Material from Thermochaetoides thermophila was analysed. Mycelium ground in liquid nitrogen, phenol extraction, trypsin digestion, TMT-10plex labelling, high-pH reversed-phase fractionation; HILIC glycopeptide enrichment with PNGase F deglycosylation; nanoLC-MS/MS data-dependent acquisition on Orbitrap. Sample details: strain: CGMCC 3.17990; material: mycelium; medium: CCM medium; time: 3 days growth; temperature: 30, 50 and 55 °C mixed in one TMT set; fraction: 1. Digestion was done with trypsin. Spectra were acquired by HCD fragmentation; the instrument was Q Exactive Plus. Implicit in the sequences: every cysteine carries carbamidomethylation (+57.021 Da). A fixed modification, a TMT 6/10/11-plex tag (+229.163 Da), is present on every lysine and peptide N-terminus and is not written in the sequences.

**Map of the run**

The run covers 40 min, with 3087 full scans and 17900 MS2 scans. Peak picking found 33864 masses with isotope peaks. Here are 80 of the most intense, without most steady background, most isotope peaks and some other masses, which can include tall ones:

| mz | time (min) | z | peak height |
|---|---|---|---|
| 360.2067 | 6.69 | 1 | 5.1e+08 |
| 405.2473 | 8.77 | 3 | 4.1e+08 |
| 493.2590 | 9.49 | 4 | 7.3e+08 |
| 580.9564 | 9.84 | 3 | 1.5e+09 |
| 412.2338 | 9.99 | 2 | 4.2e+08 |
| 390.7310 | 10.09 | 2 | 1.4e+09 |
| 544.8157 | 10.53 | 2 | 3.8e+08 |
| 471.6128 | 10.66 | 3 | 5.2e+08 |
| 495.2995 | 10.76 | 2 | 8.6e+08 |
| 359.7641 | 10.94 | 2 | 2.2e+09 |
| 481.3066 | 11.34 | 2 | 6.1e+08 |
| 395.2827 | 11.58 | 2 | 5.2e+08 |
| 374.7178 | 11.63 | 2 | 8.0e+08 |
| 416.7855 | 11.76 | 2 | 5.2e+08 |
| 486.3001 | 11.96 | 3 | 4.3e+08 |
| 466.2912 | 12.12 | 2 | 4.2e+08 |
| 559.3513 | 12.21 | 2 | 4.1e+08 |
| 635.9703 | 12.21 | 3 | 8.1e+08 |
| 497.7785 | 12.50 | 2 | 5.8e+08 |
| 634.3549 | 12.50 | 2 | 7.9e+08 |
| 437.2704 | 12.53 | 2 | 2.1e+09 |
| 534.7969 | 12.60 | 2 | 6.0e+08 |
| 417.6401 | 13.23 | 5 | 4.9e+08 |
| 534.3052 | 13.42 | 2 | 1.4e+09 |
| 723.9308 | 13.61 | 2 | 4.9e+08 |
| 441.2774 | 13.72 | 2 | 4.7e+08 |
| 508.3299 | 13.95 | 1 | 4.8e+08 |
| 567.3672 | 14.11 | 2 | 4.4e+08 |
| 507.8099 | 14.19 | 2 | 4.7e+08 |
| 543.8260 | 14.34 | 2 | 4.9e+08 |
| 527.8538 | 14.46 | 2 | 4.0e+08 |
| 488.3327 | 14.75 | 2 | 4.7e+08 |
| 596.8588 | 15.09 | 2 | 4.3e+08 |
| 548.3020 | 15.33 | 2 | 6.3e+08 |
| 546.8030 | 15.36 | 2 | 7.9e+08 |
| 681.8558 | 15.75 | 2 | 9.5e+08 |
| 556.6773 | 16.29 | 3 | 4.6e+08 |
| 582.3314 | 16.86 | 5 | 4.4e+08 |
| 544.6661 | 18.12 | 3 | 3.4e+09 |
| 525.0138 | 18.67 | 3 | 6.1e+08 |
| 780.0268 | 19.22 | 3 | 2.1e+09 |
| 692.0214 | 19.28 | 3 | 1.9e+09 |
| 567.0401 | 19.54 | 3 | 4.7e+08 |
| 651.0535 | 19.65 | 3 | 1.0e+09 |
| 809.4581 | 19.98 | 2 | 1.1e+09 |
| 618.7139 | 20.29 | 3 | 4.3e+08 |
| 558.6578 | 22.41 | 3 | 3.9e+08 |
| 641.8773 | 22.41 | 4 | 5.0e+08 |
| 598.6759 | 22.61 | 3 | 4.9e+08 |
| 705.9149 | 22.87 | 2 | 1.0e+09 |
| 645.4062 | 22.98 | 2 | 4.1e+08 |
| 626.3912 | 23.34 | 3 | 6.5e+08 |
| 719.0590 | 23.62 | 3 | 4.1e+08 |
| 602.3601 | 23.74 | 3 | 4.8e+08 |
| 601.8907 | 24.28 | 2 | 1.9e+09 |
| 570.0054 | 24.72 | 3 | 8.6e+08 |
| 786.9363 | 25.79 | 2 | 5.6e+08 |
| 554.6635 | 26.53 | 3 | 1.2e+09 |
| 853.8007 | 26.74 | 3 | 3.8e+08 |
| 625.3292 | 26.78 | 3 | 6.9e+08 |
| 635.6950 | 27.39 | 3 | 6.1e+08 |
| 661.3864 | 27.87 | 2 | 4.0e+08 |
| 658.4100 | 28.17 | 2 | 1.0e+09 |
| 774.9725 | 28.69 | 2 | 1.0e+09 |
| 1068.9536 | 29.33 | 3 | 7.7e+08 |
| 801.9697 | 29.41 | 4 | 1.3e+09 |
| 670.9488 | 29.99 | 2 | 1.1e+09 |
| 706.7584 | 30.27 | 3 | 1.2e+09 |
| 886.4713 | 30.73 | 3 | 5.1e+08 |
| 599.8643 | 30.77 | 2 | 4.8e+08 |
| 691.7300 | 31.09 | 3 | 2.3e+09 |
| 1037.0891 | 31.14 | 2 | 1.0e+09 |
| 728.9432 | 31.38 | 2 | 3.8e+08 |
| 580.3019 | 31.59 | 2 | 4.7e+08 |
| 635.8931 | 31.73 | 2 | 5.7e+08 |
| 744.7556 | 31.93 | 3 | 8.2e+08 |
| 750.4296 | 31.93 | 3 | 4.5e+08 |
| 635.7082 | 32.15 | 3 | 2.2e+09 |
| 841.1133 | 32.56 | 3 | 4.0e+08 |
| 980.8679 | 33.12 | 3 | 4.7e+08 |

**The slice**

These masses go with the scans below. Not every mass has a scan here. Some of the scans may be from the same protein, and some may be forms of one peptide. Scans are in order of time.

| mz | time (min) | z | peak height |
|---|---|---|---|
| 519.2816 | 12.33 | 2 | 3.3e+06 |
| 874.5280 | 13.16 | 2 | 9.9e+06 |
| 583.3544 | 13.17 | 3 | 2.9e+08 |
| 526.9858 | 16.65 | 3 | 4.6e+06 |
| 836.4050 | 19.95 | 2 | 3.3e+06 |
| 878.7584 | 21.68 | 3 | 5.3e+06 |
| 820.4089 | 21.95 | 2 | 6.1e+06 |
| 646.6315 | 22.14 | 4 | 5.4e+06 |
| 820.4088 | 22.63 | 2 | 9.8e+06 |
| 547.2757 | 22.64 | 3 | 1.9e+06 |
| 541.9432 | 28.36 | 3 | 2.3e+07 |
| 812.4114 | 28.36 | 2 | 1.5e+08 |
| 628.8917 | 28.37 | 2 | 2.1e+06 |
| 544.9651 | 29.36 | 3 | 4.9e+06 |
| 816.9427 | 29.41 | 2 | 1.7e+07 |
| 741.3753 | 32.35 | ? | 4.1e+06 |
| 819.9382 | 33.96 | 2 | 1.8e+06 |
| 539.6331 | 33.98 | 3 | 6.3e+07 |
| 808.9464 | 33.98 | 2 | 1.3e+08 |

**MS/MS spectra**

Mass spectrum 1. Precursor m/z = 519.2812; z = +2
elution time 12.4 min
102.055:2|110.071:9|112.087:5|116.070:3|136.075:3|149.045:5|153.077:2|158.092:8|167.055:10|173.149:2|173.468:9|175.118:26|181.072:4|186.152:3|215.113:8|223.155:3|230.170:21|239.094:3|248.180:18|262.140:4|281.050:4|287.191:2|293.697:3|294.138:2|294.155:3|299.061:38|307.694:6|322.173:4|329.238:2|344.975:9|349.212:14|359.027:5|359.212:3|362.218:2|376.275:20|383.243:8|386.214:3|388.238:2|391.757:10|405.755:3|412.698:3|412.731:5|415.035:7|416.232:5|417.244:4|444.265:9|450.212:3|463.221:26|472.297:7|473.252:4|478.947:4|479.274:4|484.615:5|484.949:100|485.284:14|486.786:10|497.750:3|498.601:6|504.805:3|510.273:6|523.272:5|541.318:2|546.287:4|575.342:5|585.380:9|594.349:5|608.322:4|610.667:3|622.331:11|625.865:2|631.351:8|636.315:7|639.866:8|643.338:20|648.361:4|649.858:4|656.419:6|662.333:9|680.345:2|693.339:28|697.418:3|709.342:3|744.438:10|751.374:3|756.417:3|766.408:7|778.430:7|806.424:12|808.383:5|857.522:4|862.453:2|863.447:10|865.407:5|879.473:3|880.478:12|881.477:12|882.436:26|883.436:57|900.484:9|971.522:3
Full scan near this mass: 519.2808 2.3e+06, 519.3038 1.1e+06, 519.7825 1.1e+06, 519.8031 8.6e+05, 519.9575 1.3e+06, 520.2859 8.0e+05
Leading candidate: GEGYGLGR (99%)
Protein: Indoleamine 2,3-dioxygenase-like protein (CTHT_0051700, G0SDG5, Chaetomium thermophilum)
Annotation:
mz,ion
102.055,Imm-E
112.087,Imm-R-NH3
136.075,Imm-Y
158.092,y1-NH3
175.118,y1
215.113,y2-NH3
230.170,tag ion
287.191,b1
388.238,a2
416.232,b2
473.252,b3
510.273,prec-H2O^2+
608.322,a4
622.331,y6
636.315,b4
693.339,b5
751.374,y7
778.430,a6
806.424,b6
863.447,b7
Another precursor seems to contribute: ELLAEDAHM(+15.99)QR [z=3] - y3 450.212, b2 472.297, b3 585.380, b4 656.419, b6 900.484, b7 971.522

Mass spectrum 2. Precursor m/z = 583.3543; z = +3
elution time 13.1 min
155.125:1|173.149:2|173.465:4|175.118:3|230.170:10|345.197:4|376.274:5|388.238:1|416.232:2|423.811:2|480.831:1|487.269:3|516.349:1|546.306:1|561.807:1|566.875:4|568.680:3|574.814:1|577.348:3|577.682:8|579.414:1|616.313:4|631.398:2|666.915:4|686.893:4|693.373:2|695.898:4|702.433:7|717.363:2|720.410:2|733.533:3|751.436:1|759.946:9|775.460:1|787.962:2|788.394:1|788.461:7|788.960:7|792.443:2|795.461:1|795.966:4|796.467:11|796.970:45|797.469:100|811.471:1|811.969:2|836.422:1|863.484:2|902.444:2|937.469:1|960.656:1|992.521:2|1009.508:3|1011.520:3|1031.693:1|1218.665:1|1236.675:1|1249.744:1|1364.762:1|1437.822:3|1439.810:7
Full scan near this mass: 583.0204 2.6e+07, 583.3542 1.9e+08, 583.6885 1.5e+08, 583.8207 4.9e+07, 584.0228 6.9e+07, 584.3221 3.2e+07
Leading candidate: DAAETANLKK (99%)
Protein: Indoleamine 2,3-dioxygenase-like protein (CTHT_0051700, G0SDG5, Chaetomium thermophilum)
Annotation:
mz,ion
230.170,tag ion
345.197,b1
376.274,y1
388.238,a2
416.232,b2
423.811,y3^2+
480.831,y4^2+
487.269,b3
516.349,y5^2+
566.875,y6^2+
577.348,prec-H2O^3+
577.682,prec-NH3^3+
616.313,b4
631.398,y7^2+
666.915,y8^2+
686.893,b9^2+
702.433,y9^2+
717.363,b5
733.533,y2
788.394,b6
902.444,b7
960.656,y4
1031.693,y5
Another precursor seems to contribute: TNTFVAER [z=2] - y1 175.118, b3 546.306, b4 693.373, b5 792.443, y7 836.422, b6 863.484, b7 992.521

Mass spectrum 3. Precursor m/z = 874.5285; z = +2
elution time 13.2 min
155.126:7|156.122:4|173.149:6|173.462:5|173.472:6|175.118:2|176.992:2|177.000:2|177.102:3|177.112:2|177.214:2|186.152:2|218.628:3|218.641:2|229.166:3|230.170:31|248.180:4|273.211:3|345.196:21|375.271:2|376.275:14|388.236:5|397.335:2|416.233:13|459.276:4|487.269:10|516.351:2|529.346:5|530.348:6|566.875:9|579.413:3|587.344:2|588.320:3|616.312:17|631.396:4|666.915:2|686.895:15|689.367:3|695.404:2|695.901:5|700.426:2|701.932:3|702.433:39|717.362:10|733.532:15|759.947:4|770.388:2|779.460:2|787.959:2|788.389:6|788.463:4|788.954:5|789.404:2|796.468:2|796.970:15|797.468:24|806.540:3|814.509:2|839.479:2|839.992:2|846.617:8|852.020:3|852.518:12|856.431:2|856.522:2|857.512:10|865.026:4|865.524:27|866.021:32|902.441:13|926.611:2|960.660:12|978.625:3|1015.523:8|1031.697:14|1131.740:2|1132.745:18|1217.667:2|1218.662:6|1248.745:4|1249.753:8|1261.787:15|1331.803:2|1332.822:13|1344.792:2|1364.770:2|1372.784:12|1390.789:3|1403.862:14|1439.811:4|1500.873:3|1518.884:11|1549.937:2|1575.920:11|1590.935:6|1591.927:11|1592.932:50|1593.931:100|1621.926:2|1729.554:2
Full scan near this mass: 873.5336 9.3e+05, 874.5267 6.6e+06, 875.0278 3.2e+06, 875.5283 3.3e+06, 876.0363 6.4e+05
The same neutral mass as scan 2, at another charge and at about the same time. Shared peaks include scan 2's y2, y4, y5, y5^2+, y6^2+, y7^2+, y8^2+ and y9^2+.
Leading candidate: DAAETANLKK (99%)
Protein: Indoleamine 2,3-dioxygenase-like protein (CTHT_0051700, G0SDG5, Chaetomium thermophilum)
Annotation:
mz,ion
230.170,tag ion
345.196,b1
376.275,y1
388.236,a2
416.233,b2
459.276,a3
487.269,b3
516.351,y5^2+
566.875,y6^2+
588.320,a4
616.312,b4
631.396,y7^2+
666.915,y8^2+
686.895,b9^2+
689.367,a5
702.433,y9^2+
717.362,b5
733.532,y2
770.388,b6-H2O
846.617,y3
865.524,prec-H2O^2+
866.021,prec-NH3^2+
902.441,b7
960.660,y4
1015.523,b8
1031.697,y5
1132.745,y6
1261.787,y7
1332.822,y8
1344.792,a9
1372.784,b9
1403.862,y9

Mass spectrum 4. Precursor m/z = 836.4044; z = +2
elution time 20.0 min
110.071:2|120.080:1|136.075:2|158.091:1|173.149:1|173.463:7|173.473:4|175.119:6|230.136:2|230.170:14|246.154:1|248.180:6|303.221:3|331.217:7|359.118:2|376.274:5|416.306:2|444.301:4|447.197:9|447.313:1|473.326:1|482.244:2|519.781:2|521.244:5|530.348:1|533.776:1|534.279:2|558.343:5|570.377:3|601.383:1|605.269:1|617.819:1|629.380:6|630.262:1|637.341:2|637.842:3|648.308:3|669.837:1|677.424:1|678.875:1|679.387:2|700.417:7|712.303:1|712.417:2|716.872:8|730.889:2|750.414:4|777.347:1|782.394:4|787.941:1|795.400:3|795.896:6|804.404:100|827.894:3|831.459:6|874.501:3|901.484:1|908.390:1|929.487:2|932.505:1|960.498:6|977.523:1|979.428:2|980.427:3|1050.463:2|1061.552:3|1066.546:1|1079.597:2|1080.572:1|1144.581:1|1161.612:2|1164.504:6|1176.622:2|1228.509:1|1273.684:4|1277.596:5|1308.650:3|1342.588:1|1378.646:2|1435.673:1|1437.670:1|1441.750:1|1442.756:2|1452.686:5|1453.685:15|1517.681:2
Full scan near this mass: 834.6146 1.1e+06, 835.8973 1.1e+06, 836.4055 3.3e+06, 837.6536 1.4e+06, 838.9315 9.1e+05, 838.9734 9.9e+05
Leading candidate: TINAAMETM(+15.99)W(+31.99)AR (90%)
Protein: Indoleamine 2,3-dioxygenase-like protein (CTHT_0051700, G0SDG5, Chaetomium thermophilum)
Annotation:
mz,ion
158.091,y1-NH3
175.119,y1
230.170,tag ion
246.154,y2
303.221,a1
331.217,b1
416.306,a2
444.301,b2
447.197,y3-NH3
530.348,a3
558.343,b3
601.383,a4
629.380,b4
648.308,y5-CH4SO
700.417,b5
712.303,y5
777.347,y6-CH4SO
804.404,prec-CH4SO^2+
827.894,prec-NH3^2+
831.459,b6
908.390,y7-CH4SO
932.505,a7
960.498,b7
979.428,y8-CH4SO
980.427,y8-CH4SO iso1
1050.463,y9-CH4SO
1061.552,b8
1144.581,b9-CH4SO
1164.504,y10-CH4SO
1228.509,y10
1277.596,y11-CH4SO

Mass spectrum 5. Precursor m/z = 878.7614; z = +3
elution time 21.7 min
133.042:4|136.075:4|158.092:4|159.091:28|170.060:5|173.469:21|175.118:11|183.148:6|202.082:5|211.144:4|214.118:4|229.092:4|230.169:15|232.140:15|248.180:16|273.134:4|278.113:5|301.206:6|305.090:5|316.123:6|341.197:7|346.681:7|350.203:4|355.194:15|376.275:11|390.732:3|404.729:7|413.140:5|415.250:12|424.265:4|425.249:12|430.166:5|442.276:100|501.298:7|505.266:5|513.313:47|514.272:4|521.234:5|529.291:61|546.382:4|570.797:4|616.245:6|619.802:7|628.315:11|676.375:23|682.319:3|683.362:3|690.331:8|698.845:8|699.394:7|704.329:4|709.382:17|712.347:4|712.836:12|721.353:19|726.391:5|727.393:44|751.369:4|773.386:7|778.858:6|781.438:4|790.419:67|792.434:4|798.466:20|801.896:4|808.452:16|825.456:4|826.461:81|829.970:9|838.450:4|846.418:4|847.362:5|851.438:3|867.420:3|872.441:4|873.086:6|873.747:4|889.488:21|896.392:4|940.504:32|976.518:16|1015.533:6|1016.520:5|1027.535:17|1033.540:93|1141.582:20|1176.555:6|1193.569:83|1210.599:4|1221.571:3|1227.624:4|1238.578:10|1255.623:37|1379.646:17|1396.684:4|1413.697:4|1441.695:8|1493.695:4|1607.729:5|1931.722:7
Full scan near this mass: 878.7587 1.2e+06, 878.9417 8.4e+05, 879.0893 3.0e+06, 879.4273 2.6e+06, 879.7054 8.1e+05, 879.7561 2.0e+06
Leading candidate: ANNPTVNSNNWCGSVNYAPIGR (99%)
Protein: Uncharacterized protein (CTHT_0046830, G0S9R3, Chaetomium thermophilum)
Annotation:
mz,ion
133.042,Imm-C(cam)
136.075,Imm-Y
158.092,y1-NH3
159.091,Imm-W
175.118,y1
183.148,int PI-CO
202.082,int NS
211.144,int PI
214.118,int VN
229.092,int NN
230.169,tag ion
232.140,y2
278.113,int NY
301.206,b1
305.090,int CGS
316.123,int NSN
415.250,b2
424.265,y4-H2O
425.249,y4-NH3
430.166,int NSNN
442.276,y4
501.298,a3
513.313,y5
529.291,b3
676.375,y6
690.331,y12^2+
699.394,a5
709.382,b5-H2O
727.393,b5
773.386,y7-NH3
790.419,y7
798.466,a6
808.452,b6-H2O
826.461,b6
873.086,prec-NH3^3+
889.488,y8
896.392,y16-NH3^2+
940.504,b7
976.518,y9
1015.533,y10-H2O
1016.520,y10-NH3
1027.535,b8
1033.540,y10
1141.582,b9
1176.555,y11-NH3
1193.569,y11
1227.624,a10
1255.623,b10
1379.646,y12
1413.697,a11
1441.695,b11
1493.695,y13
1607.729,y14

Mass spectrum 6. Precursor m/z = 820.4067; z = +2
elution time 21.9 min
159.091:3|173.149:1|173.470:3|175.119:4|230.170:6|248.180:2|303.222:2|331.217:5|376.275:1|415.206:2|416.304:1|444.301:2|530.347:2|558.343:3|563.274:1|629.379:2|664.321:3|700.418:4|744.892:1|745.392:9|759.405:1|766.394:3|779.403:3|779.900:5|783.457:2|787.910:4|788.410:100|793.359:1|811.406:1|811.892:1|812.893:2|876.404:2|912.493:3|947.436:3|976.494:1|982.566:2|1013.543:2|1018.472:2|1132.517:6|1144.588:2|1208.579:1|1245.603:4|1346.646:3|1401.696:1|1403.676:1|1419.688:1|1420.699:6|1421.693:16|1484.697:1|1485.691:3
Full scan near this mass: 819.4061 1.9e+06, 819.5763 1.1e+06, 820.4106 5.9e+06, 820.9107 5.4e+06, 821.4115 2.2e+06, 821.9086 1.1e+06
Relative to scan 4, the neutral mass is about 32.00 Da lighter. The peaks in common include scan 4's b1, b2, b3, b4, b5 and y1.
Leading candidate: TINAAM(+15.99)ETMWAR (99%)
Protein: Indoleamine 2,3-dioxygenase-like protein (CTHT_0051700, G0SDG5, Chaetomium thermophilum)
Annotation:
mz,ion
159.091,Imm-W
175.119,y1
230.170,tag ion
303.222,a1
331.217,b1
415.206,y3-NH3
416.304,a2
444.301,b2
530.347,a3
558.343,b3
563.274,y4
629.379,b4
664.321,y5
700.418,b5
783.457,b6-CH4SO
788.410,prec-CH4SO^2+
793.359,y6
811.406,prec-H2O^2+
811.892,prec-NH3^2+
876.404,y7-CH4SO
912.493,b7-CH4SO
947.436,y8-CH4SO
976.494,b7
1013.543,b8-CH4SO
1018.472,y9-CH4SO
1132.517,y10-CH4SO
1144.588,b9-CH4SO
1208.579,b9
1245.603,y11-CH4SO
1401.696,b11-CH4SO

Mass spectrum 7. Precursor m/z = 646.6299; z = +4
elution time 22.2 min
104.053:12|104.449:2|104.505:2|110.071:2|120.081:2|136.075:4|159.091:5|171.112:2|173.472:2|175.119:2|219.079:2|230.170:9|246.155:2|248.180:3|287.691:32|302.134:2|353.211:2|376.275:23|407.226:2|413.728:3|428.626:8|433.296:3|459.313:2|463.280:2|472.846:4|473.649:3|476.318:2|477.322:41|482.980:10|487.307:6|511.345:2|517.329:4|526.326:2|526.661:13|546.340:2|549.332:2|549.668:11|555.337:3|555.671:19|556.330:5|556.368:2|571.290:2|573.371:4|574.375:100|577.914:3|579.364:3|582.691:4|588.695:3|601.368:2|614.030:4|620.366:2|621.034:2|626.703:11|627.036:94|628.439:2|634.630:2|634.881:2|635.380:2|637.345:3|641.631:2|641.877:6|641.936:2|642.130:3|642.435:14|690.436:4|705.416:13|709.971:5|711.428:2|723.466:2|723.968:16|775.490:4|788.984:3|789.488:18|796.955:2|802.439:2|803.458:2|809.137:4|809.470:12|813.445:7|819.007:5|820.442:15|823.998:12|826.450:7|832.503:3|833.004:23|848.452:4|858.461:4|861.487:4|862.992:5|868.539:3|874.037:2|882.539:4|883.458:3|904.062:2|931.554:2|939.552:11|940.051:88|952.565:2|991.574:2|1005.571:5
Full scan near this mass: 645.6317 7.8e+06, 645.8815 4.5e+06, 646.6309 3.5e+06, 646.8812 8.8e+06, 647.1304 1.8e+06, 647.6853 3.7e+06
Leading candidate: KKPLEYMSVDMPTK (99%)
Protein: tRNA ligase (CTHT_0034810, G0S6G2, Chaetomium thermophilum)
Annotation:
mz,ion
104.053,Imm-M
136.075,Imm-Y
219.079,int MS
230.170,tag ion
287.691,y3^2+
302.134,int SVD
353.211,y4^2+
376.275,y1
428.626,b5^3+
459.313,y2-H2O
472.846,b2^2+
477.322,y2
482.980,b6^3+
526.661,b7^3+
555.671,b8^3+
556.368,y3-H2O
574.375,y3
577.914,b4^2+
588.695,b9^3+
627.036,b10^3+
642.130,prec-H2O^4+
642.435,b5^2+
705.416,y4
723.968,b6^2+
789.488,b7^2+
802.439,y5-H2O
820.442,y5
823.998,b8-H2O^2+
833.004,b8^2+
882.539,b9^2+
940.051,b10^2+
1005.571,b11^2+

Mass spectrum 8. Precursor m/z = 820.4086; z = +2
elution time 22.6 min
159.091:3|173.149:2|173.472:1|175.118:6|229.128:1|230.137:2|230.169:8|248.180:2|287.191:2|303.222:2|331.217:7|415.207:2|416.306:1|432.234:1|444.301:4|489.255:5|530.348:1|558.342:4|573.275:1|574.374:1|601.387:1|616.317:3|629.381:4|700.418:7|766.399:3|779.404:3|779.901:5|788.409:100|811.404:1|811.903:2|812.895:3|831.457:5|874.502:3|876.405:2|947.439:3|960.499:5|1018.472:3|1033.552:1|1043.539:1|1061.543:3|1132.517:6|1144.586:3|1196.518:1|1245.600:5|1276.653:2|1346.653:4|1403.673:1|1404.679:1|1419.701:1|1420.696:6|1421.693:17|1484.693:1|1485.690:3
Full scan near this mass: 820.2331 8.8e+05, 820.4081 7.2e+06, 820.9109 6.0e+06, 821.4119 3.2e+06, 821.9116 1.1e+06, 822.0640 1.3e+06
Same precursor as scan 6. A modification may sit on another residue here, which would move the fragments between the two sites. The peaks in common include scan 6's b1, b2, b3, b4, b5 and y1.
Leading candidate: TINAAMETM(+15.99)WAR (99%)
Protein: Indoleamine 2,3-dioxygenase-like protein (CTHT_0051700, G0SDG5, Chaetomium thermophilum)
Annotation:
mz,ion
159.091,Imm-W
175.118,y1
229.128,y2-NH3
230.169,tag ion
303.222,a1
331.217,b1
415.207,y3-NH3
416.306,a2
432.234,y3
444.301,b2
530.348,a3
558.342,b3
601.387,a4
616.317,y5-CH4SO
629.381,b4
700.418,b5
788.409,prec-CH4SO^2+
811.404,prec-H2O^2+
811.903,prec-H2O^2+ iso1
831.457,b6
876.405,y7-CH4SO
947.439,y8-CH4SO
960.499,b7
1018.472,y9-CH4SO
1033.552,a8
1043.539,b8-H2O
1061.543,b8
1132.517,y10-CH4SO
1144.586,b9-CH4SO
1196.518,y10
1245.600,y11-CH4SO

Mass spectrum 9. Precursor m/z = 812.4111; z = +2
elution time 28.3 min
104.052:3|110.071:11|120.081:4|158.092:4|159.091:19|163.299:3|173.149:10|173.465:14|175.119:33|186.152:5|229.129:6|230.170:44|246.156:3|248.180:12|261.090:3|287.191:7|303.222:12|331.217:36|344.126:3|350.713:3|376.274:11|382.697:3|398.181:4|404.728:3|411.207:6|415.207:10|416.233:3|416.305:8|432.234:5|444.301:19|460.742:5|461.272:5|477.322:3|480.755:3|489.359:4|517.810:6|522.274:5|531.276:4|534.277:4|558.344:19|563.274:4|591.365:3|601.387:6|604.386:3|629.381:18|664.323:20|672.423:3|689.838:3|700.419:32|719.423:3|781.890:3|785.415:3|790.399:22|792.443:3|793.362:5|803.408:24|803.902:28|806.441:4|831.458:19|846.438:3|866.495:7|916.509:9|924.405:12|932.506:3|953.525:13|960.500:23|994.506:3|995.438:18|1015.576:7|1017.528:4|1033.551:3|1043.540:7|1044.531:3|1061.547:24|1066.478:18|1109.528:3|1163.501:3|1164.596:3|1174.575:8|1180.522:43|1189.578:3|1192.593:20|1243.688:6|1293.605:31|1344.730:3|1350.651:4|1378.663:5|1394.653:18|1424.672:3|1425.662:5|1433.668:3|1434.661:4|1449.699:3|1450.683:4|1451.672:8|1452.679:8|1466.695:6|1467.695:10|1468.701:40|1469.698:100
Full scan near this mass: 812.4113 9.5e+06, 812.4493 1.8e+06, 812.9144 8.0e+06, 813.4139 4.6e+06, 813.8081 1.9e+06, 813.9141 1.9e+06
Relative to scan 6, this peptide measures about 15.99 Da lighter. Recurring here: scan 6's b2, b3, b4, b5, y1, y4, y5 and y6. Shifted by that mass: that scan's b7 to 960.500, b9 to 1192.593.
Leading candidate: TINAAMETMWAR (99%)
Protein: Indoleamine 2,3-dioxygenase-like protein (CTHT_0051700, G0SDG5, Chaetomium thermophilum)
Annotation:
mz,ion
104.052,Imm-M
158.092,y1-NH3
159.091,Imm-W
175.119,y1
229.129,y2-NH3
230.170,tag ion
246.156,y2
261.090,int ME
303.222,a1
331.217,b1
415.207,y3-NH3
416.305,a2
432.234,y3
444.301,b2
558.344,b3
563.274,y4
601.387,a4
629.381,b4
664.323,y5
672.423,a5
700.419,b5
793.362,y6
803.408,prec-H2O^2+
803.902,prec-NH3^2+
831.458,b6
924.405,y7
932.506,a7
960.500,b7
995.438,y8
1033.551,a8
1043.540,b8-H2O
1044.531,b8-NH3
1061.547,b8
1066.478,y9
1163.501,y10-NH3
1164.596,a9
1174.575,b9-H2O
1180.522,y10
1192.593,b9
1293.605,y11
1378.663,b10
1449.699,b11

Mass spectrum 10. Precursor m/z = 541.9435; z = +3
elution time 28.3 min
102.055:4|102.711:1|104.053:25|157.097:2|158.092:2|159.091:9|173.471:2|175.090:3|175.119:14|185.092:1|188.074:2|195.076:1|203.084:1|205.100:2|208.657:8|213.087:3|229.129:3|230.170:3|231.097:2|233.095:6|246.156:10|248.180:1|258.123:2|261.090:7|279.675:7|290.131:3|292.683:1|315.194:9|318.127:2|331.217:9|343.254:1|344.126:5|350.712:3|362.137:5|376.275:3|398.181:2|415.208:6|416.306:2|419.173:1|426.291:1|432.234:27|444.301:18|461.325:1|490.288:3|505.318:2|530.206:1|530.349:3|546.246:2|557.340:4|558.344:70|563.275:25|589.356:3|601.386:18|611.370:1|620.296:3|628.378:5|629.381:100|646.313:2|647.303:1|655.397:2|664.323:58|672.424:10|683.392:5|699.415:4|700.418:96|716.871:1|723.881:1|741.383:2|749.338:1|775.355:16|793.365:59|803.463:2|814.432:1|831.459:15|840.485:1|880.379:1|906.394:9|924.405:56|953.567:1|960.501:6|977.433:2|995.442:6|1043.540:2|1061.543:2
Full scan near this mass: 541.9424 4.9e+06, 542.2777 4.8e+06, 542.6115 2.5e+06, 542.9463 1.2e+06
Same neutral mass as scan 9, in a different charge state and at about the same time. Recurring here: that scan's y1, y2, y3, y4, y5, y6, y7 and y8.
Leading candidate: TINAAMETMWAR (99%)
Protein: Indoleamine 2,3-dioxygenase-like protein (CTHT_0051700, G0SDG5, Chaetomium thermophilum)
Annotation:
mz,ion
102.055,Imm-E
104.053,Imm-M
158.092,y1-NH3
159.091,Imm-W
175.090,int AM-CO
175.119,y1
203.084,int AM
205.100,int TM-CO
213.087,int ET-H2O
229.129,y2-NH3
230.170,tag ion
231.097,int ET
233.095,int TM
246.156,y2
258.123,int WA
261.090,int ME
290.131,int MW-CO
318.127,int MW
331.217,b1
344.126,int MET-H2O
362.137,int MET
415.208,y3-NH3
416.306,a2
419.173,int TMW
426.291,b2-H2O
432.234,y3
444.301,b2
530.349,a3
546.246,y4-NH3
558.344,b3
563.275,y4
601.386,a4
611.370,b4-H2O
629.381,b4
646.313,y5-H2O
647.303,y11^2+
664.323,y5
672.424,a5
683.392,b5-NH3
700.418,b5
775.355,y6-H2O
793.365,y6
803.463,a6
814.432,b6-NH3
831.459,b6
906.394,y7-H2O
924.405,y7
960.501,b7
977.433,y8-H2O
995.442,y8
1043.540,b8-H2O
1061.543,b8

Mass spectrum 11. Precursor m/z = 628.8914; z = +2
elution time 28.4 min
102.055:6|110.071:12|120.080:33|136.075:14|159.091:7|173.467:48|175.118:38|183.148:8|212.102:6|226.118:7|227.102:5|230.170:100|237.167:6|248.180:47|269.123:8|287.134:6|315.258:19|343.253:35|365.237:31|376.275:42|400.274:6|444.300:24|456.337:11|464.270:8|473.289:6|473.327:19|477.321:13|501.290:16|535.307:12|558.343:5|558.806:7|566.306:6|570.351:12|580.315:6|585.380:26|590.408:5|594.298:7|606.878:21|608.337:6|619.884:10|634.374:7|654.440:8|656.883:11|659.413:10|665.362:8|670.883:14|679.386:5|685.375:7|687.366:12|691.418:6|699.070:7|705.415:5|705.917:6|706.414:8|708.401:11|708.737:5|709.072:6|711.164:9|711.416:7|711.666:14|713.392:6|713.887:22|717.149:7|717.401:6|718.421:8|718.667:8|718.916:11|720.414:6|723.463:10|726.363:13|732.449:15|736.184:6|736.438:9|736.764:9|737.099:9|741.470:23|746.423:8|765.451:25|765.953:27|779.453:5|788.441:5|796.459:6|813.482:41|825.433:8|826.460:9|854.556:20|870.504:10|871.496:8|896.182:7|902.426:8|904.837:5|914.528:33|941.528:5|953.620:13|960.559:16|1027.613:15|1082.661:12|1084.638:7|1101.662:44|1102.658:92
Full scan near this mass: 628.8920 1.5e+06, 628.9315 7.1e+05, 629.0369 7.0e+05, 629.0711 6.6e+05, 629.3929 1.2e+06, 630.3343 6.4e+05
Leading candidate: LTPLSLVER (90%)
Protein: Pectate lyase domain-containing protein (CTHT_0019340, G0S320, Chaetomium thermophilum)
Annotation:
mz,ion
102.055,Imm-E
175.118,y1
230.170,tag ion
287.134,y2-NH3
315.258,a1
343.253,b1
444.300,b2
619.884,prec-H2O^2+
654.440,b4
723.463,b5-H2O
741.470,b5
796.459,y7-NH3
813.482,y7
854.556,b6
914.528,y8
953.620,b7
1082.661,b8

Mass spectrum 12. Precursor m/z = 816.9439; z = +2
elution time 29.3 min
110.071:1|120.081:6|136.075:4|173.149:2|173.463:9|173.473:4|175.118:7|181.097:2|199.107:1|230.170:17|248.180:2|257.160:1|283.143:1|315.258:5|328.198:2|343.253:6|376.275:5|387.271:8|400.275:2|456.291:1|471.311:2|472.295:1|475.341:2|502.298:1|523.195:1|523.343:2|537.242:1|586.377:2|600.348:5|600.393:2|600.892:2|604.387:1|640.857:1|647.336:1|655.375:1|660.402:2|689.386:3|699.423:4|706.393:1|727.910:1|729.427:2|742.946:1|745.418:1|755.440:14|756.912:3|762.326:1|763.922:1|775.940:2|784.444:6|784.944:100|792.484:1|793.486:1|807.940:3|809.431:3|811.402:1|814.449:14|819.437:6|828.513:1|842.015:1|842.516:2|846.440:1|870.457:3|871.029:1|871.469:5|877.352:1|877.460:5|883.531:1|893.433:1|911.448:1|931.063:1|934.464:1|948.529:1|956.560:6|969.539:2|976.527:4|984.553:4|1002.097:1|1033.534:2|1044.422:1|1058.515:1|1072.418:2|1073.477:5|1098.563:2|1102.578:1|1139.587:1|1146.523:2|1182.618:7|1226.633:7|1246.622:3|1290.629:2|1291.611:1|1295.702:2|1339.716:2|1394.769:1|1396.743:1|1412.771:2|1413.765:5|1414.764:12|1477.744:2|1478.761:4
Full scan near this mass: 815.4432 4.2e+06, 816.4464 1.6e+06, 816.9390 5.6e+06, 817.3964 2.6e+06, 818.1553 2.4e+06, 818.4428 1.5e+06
Leading candidate: LGAEVDGIM(+15.99)DLVR (99%)
Protein: Indoleamine 2,3-dioxygenase-like protein (CTHT_0051700, G0SDG5, Chaetomium thermophilum)
Annotation:
mz,ion
175.118,y1
230.170,tag ion
257.160,y2-NH3
315.258,a1
343.253,b1
387.271,y3
400.275,b2
471.311,b3
502.298,y4
600.348,b4
699.423,b5
755.440,y7-CH4SO
784.944,prec-CH4SO^2+
807.940,prec-H2O^2+
814.449,b6
819.437,y7
871.469,b7
934.464,y8
956.560,a8
969.539,y9-CH4SO
984.553,b8
1033.534,y9
1182.618,b10-CH4SO
1226.633,y12-CH4SO
1246.622,b10
1290.629,y12
1295.702,b11-CH4SO
1394.769,b12-CH4SO

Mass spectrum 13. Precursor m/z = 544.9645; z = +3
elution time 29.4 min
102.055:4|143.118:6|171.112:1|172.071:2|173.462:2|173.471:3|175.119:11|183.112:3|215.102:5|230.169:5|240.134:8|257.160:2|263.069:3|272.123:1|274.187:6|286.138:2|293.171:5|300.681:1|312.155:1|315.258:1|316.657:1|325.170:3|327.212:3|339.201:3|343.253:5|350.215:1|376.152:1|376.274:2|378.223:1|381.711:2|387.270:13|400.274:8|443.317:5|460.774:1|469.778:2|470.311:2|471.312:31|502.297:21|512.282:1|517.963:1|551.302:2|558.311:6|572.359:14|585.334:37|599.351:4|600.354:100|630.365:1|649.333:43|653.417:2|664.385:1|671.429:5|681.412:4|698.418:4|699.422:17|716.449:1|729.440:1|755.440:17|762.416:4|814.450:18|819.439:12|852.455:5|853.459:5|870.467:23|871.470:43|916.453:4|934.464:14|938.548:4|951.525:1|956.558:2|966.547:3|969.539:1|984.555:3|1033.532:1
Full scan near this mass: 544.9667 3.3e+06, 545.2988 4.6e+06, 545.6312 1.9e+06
Same neutral mass as scan 12, at another charge and at about the same time. Recurring here: scan 12's b7, b8, y1, y3, y4, y7, y8 and y9.
Leading candidate: LGAEVDGIM(+15.99)DLVR (99%)
Protein: Indoleamine 2,3-dioxygenase-like protein (CTHT_0051700, G0SDG5, Chaetomium thermophilum)
Annotation:
mz,ion
102.055,Imm-E
143.118,int GI-CO
171.112,int GI
175.119,y1
215.102,int VD
230.169,tag ion
257.160,y2-NH3
263.069,int M(+15.99)D
272.123,int VDG
274.187,y2
286.138,int DGI
293.171,y5-CH4SO^2+
315.258,a1
316.657,y5-NH3^2+
325.170,y5^2+
343.253,b1
376.152,int IM(+15.99)D
381.711,y6^2+
387.270,y3
400.274,b2
443.317,a3
471.312,b3
502.297,y4
572.359,a4
585.334,y5-CH4SO
600.354,b4
649.333,y5
671.429,a5
681.412,b5-H2O
698.418,y6-CH4SO
699.422,b5
755.440,y7-CH4SO
762.416,y6
814.450,b6
819.439,y7
853.459,b7-H2O
870.467,y8-CH4SO
871.470,b7
916.453,y8-H2O
934.464,y8
956.558,a8
966.547,b8-H2O
969.539,y9-CH4SO
984.555,b8
1033.532,y9

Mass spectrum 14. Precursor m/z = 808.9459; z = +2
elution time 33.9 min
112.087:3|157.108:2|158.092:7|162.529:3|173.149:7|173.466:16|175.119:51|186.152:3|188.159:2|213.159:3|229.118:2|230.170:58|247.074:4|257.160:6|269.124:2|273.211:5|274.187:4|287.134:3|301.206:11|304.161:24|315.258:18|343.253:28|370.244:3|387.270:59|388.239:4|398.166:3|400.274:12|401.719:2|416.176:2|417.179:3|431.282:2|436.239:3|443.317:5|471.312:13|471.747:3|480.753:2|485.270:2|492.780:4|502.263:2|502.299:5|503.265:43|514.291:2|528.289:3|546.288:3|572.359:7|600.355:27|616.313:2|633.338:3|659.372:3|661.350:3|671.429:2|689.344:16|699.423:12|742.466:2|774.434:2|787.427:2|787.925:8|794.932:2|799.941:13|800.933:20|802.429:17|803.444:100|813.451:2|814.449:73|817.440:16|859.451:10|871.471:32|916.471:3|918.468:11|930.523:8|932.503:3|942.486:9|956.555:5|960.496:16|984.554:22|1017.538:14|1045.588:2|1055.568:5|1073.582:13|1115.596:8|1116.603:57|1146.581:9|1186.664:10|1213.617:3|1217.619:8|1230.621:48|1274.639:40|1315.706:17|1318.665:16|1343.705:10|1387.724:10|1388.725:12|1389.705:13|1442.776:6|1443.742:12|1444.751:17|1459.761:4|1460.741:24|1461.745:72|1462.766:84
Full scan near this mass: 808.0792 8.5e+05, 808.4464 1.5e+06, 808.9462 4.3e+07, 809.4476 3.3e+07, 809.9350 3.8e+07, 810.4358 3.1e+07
Compared with scan 13, this peptide measures about 15.99 Da lighter. Shared peaks include that scan's b5, b6, b7, b8, y1, y2, y3 and y4. Shifted by that mass: that scan's y5 to 633.338, y7 to 803.444, y8 to 918.468, y9 to 1017.538.
Leading candidate: LGAEVDGIMDLVR (99%)
Protein: Indoleamine 2,3-dioxygenase-like protein (CTHT_0051700, G0SDG5, Chaetomium thermophilum)
Annotation:
mz,ion
112.087,Imm-R-NH3
157.108,y1-H2O
158.092,y1-NH3
175.119,y1
213.159,int LV
229.118,int EV
230.170,tag ion
247.074,int MD
257.160,y2-NH3
274.187,y2
315.258,a1
343.253,b1
370.244,y3-NH3
387.270,y3
400.274,b2
417.179,int DGIM
443.317,a3
471.312,b3
485.270,y4-NH3
502.299,y4
572.359,a4
600.355,b4
616.313,y5-NH3
633.338,y5
671.429,a5
699.423,b5
799.941,prec-H2O^2+
803.444,y7
814.449,b6
871.471,b7
918.468,y8
956.555,a8
984.554,b8
1017.538,y9
1115.596,b9
1146.581,y10
1217.619,y11
1230.621,b10
1274.639,y12
1343.705,b11
1442.776,b12
Another precursor seems to contribute: ASDWLGTLLEER [z=2] - y2 304.161, b2 388.239, b3 503.265, y4 546.288, y5 659.372, b4 689.344, b5 802.429, y7 817.440, b6 859.451, y8 930.523, b7 960.496, b8 1073.582, y9 1116.603, b9 1186.664, b10 1315.706, y11 1318.665, b11 1444.751

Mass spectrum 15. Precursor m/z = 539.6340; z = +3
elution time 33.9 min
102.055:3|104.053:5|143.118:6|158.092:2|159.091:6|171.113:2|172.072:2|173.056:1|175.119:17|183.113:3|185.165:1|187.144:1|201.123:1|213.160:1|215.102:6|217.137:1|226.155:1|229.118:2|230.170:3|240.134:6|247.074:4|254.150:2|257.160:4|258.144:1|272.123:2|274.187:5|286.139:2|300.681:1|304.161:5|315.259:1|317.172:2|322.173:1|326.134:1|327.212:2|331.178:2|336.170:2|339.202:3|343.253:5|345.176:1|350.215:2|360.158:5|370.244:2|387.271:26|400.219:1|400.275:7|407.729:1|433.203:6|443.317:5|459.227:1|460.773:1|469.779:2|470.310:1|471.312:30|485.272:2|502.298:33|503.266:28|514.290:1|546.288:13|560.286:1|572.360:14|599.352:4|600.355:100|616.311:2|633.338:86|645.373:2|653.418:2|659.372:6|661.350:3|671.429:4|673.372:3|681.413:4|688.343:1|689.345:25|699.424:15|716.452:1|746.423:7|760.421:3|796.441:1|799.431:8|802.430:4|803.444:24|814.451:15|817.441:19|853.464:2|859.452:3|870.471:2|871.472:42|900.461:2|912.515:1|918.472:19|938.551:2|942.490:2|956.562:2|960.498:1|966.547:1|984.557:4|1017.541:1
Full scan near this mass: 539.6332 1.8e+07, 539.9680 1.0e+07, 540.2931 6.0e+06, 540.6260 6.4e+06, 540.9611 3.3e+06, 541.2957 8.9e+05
Same neutral mass as scan 14, at another charge and at about the same time. The peaks in common include scan 14's y1, y2, y3, y4, y5, y7, y8 and y9.
Leading candidate: LGAEVDGIMDLVR (99%)
Protein: Indoleamine 2,3-dioxygenase-like protein (CTHT_0051700, G0SDG5, Chaetomium thermophilum)
Annotation:
mz,ion
102.055,Imm-E
104.053,Imm-M
143.118,int GI-CO
158.092,y1-NH3
171.113,int GI
173.056,int DG
175.119,y1
185.165,int LV-CO
201.123,int EV-CO
213.160,int LV
215.102,int VD
229.118,int EV
230.170,tag ion
247.074,int MD
257.160,y2-NH3
272.123,int VDG
274.187,y2
286.139,int DGI
315.259,a1
317.172,y5^2+
343.253,b1
360.158,int IMD
370.244,y3-NH3
387.271,y3
400.275,b2
443.317,a3
459.227,int MDLV
471.312,b3
485.272,y4-NH3
502.298,y4
572.360,a4
600.355,b4
616.311,y5-NH3
633.338,y5
671.429,a5
681.413,b5-H2O
699.424,b5
746.423,y6
796.441,b6-H2O
803.444,y7
814.451,b6
853.464,b7-H2O
871.472,b7
900.461,y8-H2O
918.472,y8
956.562,a8
966.547,b8-H2O
984.557,b8
1017.541,y9

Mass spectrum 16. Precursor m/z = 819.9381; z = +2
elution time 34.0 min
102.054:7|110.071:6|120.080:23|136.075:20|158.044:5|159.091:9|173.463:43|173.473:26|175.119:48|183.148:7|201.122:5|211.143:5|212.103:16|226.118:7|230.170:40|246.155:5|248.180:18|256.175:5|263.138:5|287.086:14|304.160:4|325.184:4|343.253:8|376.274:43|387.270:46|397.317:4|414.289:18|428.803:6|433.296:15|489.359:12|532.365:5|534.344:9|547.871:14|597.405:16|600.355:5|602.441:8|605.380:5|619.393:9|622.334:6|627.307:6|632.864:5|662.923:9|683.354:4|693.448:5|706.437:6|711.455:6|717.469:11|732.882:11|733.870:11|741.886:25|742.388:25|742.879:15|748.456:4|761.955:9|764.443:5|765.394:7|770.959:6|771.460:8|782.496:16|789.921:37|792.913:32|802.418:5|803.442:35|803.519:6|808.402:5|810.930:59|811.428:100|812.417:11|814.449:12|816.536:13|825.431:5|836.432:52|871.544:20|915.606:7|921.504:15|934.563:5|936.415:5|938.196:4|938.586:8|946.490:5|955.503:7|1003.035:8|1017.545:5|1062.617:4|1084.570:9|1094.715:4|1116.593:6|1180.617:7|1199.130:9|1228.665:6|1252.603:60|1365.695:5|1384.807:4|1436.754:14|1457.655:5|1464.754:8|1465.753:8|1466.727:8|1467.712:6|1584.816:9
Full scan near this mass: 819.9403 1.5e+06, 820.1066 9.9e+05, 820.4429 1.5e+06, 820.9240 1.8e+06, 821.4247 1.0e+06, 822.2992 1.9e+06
Compared with scan 15, this peptide measures about 21.98 Da heavier. Shared peaks include that scan's b1, y1, y3, y7 and y9. Shifted by that mass: that scan's b4 to 622.334, b6 to 836.432.
Leading candidate: LGAEVDGIMDLVR with a sodium ion in place of a proton (+21.982 Da) (unlocalised) (90%)
Protein: Indoleamine 2,3-dioxygenase-like protein (CTHT_0051700, G0SDG5, Chaetomium thermophilum)
Annotation:
mz,ion
175.119,y1
230.170,tag ion
256.175,y2-H2O
343.253,b1
387.270,y3
622.334,b4
803.442,y7
810.930,prec-H2O^2+
811.428,prec-NH3^2+
836.432,b6
1017.545,y9
1252.603,b10
1365.695,b11
1436.754,a12
1464.754,b12
1465.753,b12 iso1

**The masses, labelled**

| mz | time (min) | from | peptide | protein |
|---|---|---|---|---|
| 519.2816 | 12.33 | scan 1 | GEGYGLGR | Indoleamine 2,3-dioxygenase-like protein (G0SDG5) |
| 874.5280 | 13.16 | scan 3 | DAAETANLKK | Indoleamine 2,3-dioxygenase-like protein (G0SDG5) |
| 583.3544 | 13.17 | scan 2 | DAAETANLKK | Indoleamine 2,3-dioxygenase-like protein (G0SDG5) |
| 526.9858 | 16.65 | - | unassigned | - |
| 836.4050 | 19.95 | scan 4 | TINAAMETM(+15.99)W(+31.99)AR | Indoleamine 2,3-dioxygenase-like protein (G0SDG5) |
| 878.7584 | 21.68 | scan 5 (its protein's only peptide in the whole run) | ANNPTVNSNNWCGSVNYAPIGR | Uncharacterized protein (G0S9R3) (rests on one peptide) |
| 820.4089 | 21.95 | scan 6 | TINAAM(+15.99)ETMWAR | Indoleamine 2,3-dioxygenase-like protein (G0SDG5) |
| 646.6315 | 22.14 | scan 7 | KKPLEYMSVDMPTK | tRNA ligase (G0S6G2) |
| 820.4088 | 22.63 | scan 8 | TINAAMETM(+15.99)WAR | Indoleamine 2,3-dioxygenase-like protein (G0SDG5) |
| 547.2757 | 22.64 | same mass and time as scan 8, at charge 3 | TINAAMETM(+15.99)WAR | Indoleamine 2,3-dioxygenase-like protein (G0SDG5) |
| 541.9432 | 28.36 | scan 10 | TINAAMETMWAR | Indoleamine 2,3-dioxygenase-like protein (G0SDG5) |
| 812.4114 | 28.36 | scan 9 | TINAAMETMWAR | Indoleamine 2,3-dioxygenase-like protein (G0SDG5) |
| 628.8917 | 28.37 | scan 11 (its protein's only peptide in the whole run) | LTPLSLVER | Pectate lyase domain-containing protein (G0S320) (rests on one peptide) |
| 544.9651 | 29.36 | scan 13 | LGAEVDGIM(+15.99)DLVR | Indoleamine 2,3-dioxygenase-like protein (G0SDG5) |
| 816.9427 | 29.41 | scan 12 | LGAEVDGIM(+15.99)DLVR | Indoleamine 2,3-dioxygenase-like protein (G0SDG5) |
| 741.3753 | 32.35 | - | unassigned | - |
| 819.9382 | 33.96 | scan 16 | LGAEVDGIMDLVR, carrying a sodium ion in place of a proton (+21.982 Da) at an undetermined site | Indoleamine 2,3-dioxygenase-like protein (G0SDG5) |
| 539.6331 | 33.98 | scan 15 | LGAEVDGIMDLVR | Indoleamine 2,3-dioxygenase-like protein (G0SDG5) |
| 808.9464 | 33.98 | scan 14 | LGAEVDGIMDLVR | Indoleamine 2,3-dioxygenase-like protein (G0SDG5) |

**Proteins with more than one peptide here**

- Scans 1, 2, 3, 4, 6, 8, 9, 10, 12, 13, 14, 15 and 16: 4 peptides of Indoleamine 2,3-dioxygenase-like protein (CTHT_0051700, G0SDG5, Chaetomium thermophilum). These scans cover residues 124-131, 248-259, 351-360 and 444-456 of its 477 residues.